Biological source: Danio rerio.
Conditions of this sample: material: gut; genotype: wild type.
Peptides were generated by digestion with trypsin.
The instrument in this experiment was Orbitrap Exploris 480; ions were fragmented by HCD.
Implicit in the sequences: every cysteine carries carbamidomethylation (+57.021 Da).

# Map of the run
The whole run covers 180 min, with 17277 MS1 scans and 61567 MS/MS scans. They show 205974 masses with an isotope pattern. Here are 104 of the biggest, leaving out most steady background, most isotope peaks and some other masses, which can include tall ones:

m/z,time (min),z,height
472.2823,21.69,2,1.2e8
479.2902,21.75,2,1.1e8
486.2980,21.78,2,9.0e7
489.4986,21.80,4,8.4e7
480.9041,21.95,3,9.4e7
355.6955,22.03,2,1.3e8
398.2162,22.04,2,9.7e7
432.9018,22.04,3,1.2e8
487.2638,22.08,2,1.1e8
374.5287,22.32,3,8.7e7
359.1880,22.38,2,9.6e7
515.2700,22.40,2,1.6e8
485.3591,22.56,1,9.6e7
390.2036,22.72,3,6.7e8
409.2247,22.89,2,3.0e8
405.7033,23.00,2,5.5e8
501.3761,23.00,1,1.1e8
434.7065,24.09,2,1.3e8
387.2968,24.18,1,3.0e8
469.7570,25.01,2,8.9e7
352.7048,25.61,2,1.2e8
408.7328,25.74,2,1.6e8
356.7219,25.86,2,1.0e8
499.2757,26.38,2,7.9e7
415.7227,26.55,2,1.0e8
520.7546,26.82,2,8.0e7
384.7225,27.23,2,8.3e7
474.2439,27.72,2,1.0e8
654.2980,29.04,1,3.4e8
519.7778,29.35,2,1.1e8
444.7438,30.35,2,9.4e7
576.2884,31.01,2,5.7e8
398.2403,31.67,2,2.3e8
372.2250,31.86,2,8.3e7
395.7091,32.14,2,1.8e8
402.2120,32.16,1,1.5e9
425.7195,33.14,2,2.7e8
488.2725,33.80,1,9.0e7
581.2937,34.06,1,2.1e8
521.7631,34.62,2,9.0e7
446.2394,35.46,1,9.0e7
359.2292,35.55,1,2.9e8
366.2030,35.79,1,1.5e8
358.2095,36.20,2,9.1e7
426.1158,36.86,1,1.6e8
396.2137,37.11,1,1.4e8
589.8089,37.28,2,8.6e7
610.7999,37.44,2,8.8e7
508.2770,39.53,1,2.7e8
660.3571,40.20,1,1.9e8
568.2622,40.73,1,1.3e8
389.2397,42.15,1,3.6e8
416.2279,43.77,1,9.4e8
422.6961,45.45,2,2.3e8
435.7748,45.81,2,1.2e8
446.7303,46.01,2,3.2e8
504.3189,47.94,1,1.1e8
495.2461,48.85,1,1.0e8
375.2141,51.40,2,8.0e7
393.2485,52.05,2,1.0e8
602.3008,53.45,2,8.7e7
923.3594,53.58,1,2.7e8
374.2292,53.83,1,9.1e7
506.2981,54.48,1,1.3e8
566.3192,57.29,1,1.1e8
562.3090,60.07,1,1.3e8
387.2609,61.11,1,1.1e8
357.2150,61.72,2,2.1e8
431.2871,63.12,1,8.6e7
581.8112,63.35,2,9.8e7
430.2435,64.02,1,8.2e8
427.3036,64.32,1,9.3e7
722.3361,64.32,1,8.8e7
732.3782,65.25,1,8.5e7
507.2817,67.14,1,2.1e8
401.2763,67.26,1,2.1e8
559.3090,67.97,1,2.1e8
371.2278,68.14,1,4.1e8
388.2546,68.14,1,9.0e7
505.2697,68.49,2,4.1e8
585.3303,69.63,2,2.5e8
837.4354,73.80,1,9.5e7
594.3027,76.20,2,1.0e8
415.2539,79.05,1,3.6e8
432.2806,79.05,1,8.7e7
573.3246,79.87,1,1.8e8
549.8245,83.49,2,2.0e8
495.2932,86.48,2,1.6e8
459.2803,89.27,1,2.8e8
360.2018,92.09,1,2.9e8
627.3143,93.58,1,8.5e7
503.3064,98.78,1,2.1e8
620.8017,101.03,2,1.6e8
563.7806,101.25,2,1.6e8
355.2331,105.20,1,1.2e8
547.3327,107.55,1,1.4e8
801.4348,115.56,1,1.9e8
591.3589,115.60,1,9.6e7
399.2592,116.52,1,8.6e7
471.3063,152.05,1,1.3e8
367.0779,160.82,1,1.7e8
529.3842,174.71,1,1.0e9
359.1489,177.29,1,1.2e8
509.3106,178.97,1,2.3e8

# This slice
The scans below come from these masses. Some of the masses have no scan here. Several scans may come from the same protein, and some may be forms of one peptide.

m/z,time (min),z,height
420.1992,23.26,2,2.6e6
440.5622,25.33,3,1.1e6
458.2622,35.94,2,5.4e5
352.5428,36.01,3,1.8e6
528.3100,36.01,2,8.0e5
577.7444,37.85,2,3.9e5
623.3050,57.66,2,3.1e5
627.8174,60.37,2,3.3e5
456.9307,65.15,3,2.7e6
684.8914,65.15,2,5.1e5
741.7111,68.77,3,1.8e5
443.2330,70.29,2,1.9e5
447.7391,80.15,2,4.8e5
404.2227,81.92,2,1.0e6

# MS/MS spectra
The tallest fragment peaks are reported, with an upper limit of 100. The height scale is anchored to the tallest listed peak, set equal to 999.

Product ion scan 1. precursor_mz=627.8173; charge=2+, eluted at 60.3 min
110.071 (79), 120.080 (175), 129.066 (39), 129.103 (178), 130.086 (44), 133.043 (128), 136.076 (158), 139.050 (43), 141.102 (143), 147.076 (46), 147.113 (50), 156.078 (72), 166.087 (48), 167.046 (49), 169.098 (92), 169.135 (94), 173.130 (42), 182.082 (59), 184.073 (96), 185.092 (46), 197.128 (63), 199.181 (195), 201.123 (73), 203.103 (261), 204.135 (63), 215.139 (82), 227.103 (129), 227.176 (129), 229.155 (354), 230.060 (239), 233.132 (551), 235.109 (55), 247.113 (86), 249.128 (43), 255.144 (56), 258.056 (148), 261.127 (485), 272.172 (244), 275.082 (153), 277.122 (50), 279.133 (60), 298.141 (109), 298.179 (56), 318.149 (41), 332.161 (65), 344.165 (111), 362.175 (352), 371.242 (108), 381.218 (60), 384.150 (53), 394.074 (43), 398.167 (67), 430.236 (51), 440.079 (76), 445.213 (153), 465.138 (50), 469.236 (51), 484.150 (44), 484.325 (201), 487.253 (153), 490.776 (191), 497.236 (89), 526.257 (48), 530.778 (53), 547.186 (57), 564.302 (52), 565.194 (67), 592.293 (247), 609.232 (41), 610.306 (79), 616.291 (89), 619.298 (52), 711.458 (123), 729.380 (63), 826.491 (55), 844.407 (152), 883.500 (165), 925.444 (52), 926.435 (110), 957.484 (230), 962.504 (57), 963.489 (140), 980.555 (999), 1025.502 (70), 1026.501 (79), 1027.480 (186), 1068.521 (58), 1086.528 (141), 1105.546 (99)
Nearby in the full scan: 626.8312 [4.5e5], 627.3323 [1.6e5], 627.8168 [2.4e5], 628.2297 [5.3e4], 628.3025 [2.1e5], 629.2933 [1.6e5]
Leading candidate: APELDIEGPEGK (high, 99%)
Peak assignments: y1-H2O 129.103, y1-NH3 130.086, a2 141.102, y1 147.113, b2 169.098, y2 204.135, b3 298.141, y4 430.236, y5-H2O 469.236, y5 487.253, b5 526.257, y11++ 592.293, y6 616.291, parent-NH3++ 619.298, y7 729.380, y8 844.407, y9 957.484, y10-H2O 1068.521, y10 1086.528

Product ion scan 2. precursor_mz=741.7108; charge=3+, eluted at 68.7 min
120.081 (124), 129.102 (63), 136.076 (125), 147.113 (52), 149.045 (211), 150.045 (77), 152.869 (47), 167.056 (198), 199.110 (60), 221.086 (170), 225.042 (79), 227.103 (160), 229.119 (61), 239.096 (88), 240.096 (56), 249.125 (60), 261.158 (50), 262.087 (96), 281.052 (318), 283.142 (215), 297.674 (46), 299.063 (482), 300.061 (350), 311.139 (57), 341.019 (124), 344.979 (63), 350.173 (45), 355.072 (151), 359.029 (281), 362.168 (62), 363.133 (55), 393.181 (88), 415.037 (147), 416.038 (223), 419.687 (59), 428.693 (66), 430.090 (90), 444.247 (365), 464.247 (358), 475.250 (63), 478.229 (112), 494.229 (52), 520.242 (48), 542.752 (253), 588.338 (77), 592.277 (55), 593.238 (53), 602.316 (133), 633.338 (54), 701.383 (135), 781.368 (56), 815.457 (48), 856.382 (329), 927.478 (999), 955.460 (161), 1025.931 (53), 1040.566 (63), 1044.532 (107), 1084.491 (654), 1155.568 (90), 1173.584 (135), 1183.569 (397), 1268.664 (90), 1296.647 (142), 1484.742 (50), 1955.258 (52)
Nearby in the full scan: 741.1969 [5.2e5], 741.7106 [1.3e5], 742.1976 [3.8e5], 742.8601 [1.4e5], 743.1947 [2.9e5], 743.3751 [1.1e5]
Leading candidate: RPEEEGSAVEVIPEVSAPAEK (high, 99%)
Peak assignments: y1-H2O 129.102, y1 147.113, PE-CO internal 199.110, PE internal 227.103, VE internal 229.119, b7++ 393.181, b8-H2O++ 419.687, b8++ 428.693, y4 444.247, y9++ 464.247, b9++ 478.229, b4-H2O 494.229, b10++ 542.752, b11++ 592.277, y6 602.316, y7 701.383, b8 856.382, y9 927.478, b9 955.460, y10 1040.566, b10 1084.491, a11 1155.568, b11 1183.569, y12 1268.664, b12 1296.647

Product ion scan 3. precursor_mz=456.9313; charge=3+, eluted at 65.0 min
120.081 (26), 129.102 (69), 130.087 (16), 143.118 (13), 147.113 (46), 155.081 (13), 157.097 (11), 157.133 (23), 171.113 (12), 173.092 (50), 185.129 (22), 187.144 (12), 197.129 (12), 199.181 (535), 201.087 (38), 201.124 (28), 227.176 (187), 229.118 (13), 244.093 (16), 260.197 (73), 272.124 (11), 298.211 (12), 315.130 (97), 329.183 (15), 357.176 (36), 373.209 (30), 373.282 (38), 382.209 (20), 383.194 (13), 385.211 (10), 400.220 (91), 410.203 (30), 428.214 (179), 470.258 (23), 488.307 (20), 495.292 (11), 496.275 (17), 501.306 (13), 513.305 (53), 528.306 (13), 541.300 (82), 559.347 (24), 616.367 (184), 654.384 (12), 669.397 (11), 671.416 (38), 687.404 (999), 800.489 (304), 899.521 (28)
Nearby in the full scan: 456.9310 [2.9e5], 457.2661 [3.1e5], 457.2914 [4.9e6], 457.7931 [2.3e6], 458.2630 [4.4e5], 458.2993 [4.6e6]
Leading candidate: AELGVDLGIKPEK (fairly high, 90%)
Peak assignments: y1-H2O 129.102, y1-NH3 130.087, y1 147.113, a2 173.092, b2 201.087, y3 373.209, b5 470.258, y4 501.306, y10++ 528.306, y6-NH3 654.384, y6 671.416, y8 899.521

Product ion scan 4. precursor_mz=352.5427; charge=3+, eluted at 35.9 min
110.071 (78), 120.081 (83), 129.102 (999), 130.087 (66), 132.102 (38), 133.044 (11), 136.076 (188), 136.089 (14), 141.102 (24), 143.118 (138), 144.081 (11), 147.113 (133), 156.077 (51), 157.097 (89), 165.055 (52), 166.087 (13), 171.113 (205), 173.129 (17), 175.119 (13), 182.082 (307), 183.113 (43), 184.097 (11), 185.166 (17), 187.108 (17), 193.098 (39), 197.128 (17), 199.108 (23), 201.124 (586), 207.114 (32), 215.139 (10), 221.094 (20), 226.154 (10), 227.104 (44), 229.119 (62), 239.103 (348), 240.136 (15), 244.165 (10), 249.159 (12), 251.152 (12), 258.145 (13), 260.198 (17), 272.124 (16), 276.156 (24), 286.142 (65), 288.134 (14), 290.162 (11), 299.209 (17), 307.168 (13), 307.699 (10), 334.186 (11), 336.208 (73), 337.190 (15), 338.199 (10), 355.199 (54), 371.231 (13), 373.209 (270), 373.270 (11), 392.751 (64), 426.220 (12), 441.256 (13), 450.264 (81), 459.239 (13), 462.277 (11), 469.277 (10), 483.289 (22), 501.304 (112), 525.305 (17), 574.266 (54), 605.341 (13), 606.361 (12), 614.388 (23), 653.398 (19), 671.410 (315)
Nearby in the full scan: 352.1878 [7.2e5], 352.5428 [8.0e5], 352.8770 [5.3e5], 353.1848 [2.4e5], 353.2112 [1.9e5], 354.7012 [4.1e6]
Compared with scan 3, this peptide measures about 313.17 Da lighter. The peaks in common include that scan's y1, y3, y4 and y6. Moved by the same mass: that scan's b5 to 157.097 (b2 here).
Leading candidate: GVDLGIKPEK (high, 99%)
Peak assignments: a2 129.102, y1-NH3 130.087, LG-CO internal 143.118, y1 147.113, b2 157.097, LG internal 171.113, y3++ 187.108, PE-CO internal 199.108, DL-CO internal 201.124, KP internal 226.154, PE internal 227.104, DL internal 229.119, y4++ 251.152, y2-H2O 258.145, b3 272.124, y2 276.156, DLG internal 286.142, GIK internal 299.209, y5++ 307.699, y6++ 336.208, y3-H2O 355.199, y3 373.209, y7++ 392.751, y8-H2O++ 441.256, y8++ 450.264, y4-H2O 483.289, y4 501.304, y5 614.388, y6-H2O 653.398, y6 671.410

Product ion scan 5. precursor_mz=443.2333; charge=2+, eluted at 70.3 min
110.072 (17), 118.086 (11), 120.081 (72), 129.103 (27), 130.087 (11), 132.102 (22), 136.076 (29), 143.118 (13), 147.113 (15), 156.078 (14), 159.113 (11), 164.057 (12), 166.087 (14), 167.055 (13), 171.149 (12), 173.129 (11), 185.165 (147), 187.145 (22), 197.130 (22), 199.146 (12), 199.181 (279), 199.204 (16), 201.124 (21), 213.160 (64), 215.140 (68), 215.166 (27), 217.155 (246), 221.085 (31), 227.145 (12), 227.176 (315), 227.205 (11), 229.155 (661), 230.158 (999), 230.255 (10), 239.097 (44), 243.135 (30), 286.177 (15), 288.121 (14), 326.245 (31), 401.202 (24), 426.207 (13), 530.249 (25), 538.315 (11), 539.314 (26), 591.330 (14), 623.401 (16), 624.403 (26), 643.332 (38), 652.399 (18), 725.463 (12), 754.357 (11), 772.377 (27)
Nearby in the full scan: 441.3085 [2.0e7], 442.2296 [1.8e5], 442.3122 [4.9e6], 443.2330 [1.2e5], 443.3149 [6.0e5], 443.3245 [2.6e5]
Leading candidate: IELEGPDI (medium, 80%)
Peak assignments: y1 132.102, a2 215.140, b2 243.135, y4 401.202, y5 530.249, y6 643.332, b7 754.357, y7 772.377

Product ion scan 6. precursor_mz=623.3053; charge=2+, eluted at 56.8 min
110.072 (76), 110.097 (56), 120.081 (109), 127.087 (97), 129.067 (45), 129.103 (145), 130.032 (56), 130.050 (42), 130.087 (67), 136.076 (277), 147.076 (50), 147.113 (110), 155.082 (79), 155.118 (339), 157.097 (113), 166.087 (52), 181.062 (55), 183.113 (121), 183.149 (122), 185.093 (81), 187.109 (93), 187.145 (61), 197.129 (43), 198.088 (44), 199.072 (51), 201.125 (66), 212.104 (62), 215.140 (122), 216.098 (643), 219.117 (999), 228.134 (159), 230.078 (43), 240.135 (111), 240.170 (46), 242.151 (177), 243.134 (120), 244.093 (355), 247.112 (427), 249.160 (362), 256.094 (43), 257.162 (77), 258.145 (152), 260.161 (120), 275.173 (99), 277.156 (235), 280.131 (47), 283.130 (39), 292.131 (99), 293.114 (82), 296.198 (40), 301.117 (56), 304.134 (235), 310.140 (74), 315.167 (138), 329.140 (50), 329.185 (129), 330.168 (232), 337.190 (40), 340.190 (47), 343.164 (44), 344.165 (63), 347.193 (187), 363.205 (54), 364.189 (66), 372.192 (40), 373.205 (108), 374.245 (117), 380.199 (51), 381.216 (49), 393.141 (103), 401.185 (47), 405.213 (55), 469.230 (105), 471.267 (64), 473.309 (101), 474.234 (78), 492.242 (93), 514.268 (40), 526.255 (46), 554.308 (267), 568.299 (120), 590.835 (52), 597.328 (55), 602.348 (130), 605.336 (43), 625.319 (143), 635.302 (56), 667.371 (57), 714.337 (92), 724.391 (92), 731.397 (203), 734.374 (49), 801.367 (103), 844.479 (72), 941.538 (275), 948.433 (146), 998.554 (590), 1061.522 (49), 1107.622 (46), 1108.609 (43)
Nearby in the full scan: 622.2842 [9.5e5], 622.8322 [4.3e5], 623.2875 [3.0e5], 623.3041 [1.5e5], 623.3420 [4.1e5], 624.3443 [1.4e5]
Leading candidate: SPIFSPEDPEK (fairly high, 90%)
Peak assignments: Imm-F 120.081, y1-H2O 129.103, y1-NH3 130.087, y1 147.113, a2 157.097, b2 185.093, y2-H2O 258.145, y3 373.205, y7++ 401.185, b5-H2O 514.268, y6 714.337, y7 801.367, y8 948.433, y9 1061.522

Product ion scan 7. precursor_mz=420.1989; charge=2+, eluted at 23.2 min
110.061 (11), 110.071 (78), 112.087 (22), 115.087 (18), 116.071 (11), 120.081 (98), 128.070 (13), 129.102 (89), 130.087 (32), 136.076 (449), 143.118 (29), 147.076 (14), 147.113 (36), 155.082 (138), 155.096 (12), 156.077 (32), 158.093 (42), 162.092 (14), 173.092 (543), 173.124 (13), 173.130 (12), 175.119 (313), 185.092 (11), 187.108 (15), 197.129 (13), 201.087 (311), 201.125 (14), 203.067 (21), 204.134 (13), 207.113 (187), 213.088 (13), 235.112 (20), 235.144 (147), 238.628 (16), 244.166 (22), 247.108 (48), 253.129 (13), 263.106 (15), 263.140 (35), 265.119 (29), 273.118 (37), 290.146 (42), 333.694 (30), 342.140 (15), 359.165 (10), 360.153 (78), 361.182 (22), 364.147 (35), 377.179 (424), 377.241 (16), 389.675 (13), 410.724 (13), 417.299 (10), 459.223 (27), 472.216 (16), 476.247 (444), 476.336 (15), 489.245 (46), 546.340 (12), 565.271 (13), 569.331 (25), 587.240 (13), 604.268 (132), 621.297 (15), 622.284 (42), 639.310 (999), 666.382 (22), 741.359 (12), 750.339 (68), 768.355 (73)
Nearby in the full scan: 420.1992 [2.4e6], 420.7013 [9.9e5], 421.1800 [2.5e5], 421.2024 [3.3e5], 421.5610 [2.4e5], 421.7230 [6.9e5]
Leading candidate: AEYVSDR (high, 99%)
Peak assignments: Imm-R-NH3 112.087, Imm-Y 136.076, y1-NH3 158.093, a2 173.092, y1 175.119, VS internal 187.108, b2 201.087, SD internal 203.067, YV-CO internal 235.144, y4++ 238.628, YV internal 263.140, y2-NH3 273.118, y2 290.146, y3-H2O 359.165, y3-NH3 360.153, b3 364.147, y3 377.179, y4-NH3 459.223, y4 476.247, y5-H2O 621.297, y5-NH3 622.284, y5 639.310, y6-H2O 750.339, y6 768.355

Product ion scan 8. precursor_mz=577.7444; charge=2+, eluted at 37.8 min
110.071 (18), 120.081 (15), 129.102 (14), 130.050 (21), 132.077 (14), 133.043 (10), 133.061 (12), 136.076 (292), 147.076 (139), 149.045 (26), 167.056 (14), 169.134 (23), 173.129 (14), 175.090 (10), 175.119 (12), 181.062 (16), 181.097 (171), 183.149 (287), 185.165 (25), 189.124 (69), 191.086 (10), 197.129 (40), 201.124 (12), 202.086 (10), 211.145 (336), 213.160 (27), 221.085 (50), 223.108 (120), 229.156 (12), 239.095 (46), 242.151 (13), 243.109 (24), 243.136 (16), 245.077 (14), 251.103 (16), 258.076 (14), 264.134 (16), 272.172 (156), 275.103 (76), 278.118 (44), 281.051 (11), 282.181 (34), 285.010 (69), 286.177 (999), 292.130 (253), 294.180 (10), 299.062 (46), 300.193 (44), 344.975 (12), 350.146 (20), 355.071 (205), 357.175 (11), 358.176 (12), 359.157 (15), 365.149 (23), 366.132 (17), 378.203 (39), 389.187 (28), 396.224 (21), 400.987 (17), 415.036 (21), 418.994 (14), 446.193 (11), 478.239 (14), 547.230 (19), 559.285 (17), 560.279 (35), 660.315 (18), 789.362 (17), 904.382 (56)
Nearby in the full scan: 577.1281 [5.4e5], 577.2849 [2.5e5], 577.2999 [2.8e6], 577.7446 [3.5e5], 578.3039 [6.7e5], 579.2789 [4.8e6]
Leading candidate: SYDEICDPR (fairly high, 85%)
Peak assignments: Imm-C(cam) 133.043, Imm-Y 136.076, y1 175.119, a2 223.108, b2 251.103, y2 272.172, b3 366.132, y4 547.230, y5 660.315, y6 789.362, y7 904.382

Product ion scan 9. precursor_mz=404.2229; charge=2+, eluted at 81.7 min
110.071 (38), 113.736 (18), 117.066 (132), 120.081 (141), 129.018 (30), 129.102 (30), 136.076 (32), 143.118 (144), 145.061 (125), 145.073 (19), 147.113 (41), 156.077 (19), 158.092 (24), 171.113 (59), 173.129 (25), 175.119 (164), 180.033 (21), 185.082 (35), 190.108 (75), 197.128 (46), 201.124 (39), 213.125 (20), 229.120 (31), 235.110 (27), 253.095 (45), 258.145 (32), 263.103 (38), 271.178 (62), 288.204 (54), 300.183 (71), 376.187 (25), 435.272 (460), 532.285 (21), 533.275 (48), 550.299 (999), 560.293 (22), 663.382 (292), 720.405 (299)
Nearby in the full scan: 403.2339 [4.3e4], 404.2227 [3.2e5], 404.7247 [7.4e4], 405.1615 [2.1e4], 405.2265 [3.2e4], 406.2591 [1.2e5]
Leading candidate: SGLDFLR (high, 98%)
Peak assignments: a2 117.066, Imm-F 120.081, GL-CO internal 143.118, b2 145.061, y1-NH3 158.092, GL internal 171.113, y1 175.119, LD-CO internal 201.124, LD internal 229.120, b3 258.145, DF internal 263.103, y2-NH3 271.178, y2 288.204, LDF internal 376.187, y3 435.272, y4-H2O 532.285, y4-NH3 533.275, y4 550.299, y5 663.382, y6 720.405

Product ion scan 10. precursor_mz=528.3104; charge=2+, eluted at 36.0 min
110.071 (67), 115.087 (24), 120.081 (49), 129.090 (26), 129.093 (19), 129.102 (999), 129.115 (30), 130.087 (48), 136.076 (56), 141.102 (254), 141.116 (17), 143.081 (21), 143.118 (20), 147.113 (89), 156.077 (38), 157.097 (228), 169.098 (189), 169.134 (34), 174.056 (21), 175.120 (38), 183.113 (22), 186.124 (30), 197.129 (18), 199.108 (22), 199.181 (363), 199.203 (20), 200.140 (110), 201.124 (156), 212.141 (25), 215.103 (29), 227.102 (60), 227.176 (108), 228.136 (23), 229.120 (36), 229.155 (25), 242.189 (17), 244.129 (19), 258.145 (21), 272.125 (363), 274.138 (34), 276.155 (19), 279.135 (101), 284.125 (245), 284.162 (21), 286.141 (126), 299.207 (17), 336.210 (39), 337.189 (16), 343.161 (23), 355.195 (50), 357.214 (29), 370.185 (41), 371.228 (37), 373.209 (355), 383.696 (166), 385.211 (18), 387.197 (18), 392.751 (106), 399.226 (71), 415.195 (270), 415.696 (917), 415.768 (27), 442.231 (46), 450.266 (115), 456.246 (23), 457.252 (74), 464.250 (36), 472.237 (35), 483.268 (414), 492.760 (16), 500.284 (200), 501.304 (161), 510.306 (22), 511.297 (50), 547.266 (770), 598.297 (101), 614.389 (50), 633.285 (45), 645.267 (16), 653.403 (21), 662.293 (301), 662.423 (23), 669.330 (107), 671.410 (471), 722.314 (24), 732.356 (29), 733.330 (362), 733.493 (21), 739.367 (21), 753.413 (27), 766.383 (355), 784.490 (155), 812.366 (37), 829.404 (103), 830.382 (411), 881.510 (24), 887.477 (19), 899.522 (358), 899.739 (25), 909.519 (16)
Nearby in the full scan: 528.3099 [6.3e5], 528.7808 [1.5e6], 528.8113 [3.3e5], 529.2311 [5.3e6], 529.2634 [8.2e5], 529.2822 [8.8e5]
Same neutral mass as scan 4, at another charge and at about the same time. Shared peaks include scan 4's y2, y3, y4, y5, y6, y6++, y7++ and y8++.
Leading candidate: GVDLGIKPEK (high, 99%)
Peak assignments: a2 129.102, y1-NH3 130.087, y1 147.113, b2 157.097, a3 244.129, y2-H2O 258.145, b3 272.125, y2 276.155, DLG internal 286.141, GIK internal 299.207, y6++ 336.210, y3-H2O 355.195, a4 357.214, y3 373.209, b4 385.211, y7++ 392.751, DLGI internal 399.226, b5 442.231, y8++ 450.266, y4 501.304, y5 614.389, y6-H2O 653.403, y6 671.410, y7 784.490, y8-H2O 881.510, y8 899.522

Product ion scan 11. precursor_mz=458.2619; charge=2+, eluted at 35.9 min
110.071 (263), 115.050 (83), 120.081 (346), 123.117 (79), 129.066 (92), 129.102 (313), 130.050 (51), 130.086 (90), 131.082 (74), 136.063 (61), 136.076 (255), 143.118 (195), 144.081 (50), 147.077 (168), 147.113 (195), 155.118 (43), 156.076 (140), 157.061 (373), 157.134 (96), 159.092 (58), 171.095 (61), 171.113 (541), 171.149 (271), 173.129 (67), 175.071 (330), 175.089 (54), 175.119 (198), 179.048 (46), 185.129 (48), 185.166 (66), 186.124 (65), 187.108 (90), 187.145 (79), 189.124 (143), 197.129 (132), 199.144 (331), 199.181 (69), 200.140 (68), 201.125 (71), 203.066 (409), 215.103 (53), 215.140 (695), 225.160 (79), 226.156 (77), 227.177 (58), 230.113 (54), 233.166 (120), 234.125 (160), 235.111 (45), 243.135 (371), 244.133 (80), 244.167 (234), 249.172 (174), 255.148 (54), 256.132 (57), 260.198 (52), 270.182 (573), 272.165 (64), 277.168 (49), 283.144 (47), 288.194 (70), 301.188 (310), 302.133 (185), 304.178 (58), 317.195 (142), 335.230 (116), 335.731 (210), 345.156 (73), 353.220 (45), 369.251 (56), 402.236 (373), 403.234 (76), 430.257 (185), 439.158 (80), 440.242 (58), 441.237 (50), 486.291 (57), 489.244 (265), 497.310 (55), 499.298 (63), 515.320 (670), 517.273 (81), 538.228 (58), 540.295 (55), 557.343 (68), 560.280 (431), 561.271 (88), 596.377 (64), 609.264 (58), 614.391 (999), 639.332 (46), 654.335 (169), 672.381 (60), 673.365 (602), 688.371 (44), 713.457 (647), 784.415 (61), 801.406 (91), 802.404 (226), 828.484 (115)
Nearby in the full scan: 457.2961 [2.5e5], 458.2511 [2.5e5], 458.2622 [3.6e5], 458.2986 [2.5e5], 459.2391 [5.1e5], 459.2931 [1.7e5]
Leading candidate: SDVVLTGPK (high, 99%)
Peak assignments: y1-H2O 129.102, y1-NH3 130.086, y1 147.113, a2 175.071, b2 203.066, y2-H2O 226.156, y2 244.167, TGP internal 256.132, y3 301.188, b3 302.133, y4 402.236, y5-H2O 497.310, y5 515.320, y6-H2O 596.377, y6 614.391, y7 713.457, y8 828.484

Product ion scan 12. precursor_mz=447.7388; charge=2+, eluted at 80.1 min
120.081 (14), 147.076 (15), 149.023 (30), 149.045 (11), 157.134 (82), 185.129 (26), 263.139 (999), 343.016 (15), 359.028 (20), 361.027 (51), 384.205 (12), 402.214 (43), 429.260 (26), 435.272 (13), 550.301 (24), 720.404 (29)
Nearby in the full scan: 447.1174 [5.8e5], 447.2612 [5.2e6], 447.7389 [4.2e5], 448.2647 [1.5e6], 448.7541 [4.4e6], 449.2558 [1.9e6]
Compared with scan 9, the neutral mass is about 87.03 Da heavier. Shared peaks include scan 9's y3, y4 and y6.
Leading candidate: SSGLDFLR (medium, 80%)
Peak assignments: Imm-F 120.081, a2 147.076, y3 435.272, y4 550.301, y6 720.404

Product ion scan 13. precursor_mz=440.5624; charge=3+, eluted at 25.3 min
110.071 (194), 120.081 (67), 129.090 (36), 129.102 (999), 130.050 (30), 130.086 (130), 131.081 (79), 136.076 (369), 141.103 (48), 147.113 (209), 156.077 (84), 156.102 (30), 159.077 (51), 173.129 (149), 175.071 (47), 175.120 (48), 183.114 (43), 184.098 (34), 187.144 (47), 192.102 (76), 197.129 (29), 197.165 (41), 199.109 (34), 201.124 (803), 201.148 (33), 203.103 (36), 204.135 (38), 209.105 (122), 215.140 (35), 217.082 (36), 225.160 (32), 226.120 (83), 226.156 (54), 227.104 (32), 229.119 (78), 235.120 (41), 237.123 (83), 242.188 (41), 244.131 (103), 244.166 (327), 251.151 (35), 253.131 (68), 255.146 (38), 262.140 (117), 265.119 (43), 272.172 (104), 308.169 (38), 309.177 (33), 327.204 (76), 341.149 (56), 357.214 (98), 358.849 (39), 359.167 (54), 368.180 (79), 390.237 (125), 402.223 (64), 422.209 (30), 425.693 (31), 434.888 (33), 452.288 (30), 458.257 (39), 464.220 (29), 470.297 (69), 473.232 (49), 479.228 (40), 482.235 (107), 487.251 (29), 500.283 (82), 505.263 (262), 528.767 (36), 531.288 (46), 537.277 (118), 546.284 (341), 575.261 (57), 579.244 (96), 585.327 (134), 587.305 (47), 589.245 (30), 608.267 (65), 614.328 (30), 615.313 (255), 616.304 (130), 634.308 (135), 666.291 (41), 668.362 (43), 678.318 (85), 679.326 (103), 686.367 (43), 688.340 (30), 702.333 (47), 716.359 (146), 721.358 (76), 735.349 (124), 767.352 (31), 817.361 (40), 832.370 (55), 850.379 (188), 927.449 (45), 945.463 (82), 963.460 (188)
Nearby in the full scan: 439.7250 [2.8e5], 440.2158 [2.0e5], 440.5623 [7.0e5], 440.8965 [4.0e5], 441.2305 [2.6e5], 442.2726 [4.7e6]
Leading candidate: EVLKDGSDDLTK (low, 60%) or EVKLDGSDDLTK (very low, 5%)
Two adjacent residues could be the other way round.
Peak assignments (top candidate): y1-H2O 129.102, y1-NH3 130.086, y1 147.113, a2 201.124, b2 229.119, LKD internal 357.214, y7++ 368.180, y8++ 425.693, parent-NH3+++ 434.888, b4-H2O 452.288, y4-H2O 458.257, b4 470.297, y10-H2O++ 537.277, y10++ 546.284, b5 585.327, y11-NH3++ 587.305, y7 735.349, y8-H2O 832.370, y8 850.379

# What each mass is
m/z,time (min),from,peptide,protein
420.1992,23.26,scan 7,AEYVSDR,mtdha
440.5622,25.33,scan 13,EVLKDGSDDLTK (uncertain),"ahnak, if the peptide is right"
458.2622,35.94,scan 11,SDVVLTGPK,itga3a
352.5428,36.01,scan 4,GVDLGIKPEK,mtdha
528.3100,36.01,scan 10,GVDLGIKPEK,mtdha
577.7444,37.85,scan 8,SYDEICDPR,itga3a
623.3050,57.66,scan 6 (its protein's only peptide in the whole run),SPIFSPEDPEK,Uncharacterized protein isoform X1 (A0A0R4IAN7) (rests on one peptide)
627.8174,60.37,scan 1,APELDIEGPEGK,ahnak
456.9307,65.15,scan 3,AELGVDLGIKPEK,mtdha
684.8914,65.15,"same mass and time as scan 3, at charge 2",AELGVDLGIKPEK,mtdha
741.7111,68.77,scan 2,RPEEEGSAVEVIPEVSAPAEK,mtdha
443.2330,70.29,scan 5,IELEGPDI (uncertain),"ahnak, if the peptide is right"
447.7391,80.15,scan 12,SSGLDFLR (uncertain),"mtdha, if the peptide is right"
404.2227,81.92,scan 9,SGLDFLR,mtdha

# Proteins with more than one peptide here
- Scans 2, 3, 4, 7, 9 and 10: 5 peptides of Metadherin a (mtdha, A0A2R8QJH1). These scans cover residues 13-19, 26-45 and 473-493 of its 543 residues. Scan 12 may belong here too.
- Scans 8 and 11: 2 peptides of Integrin alpha-3 isoform X1 (itga3a, A0A8M6YWS7). These scans cover residues 175-183 and 356-364 of its 1073 residues.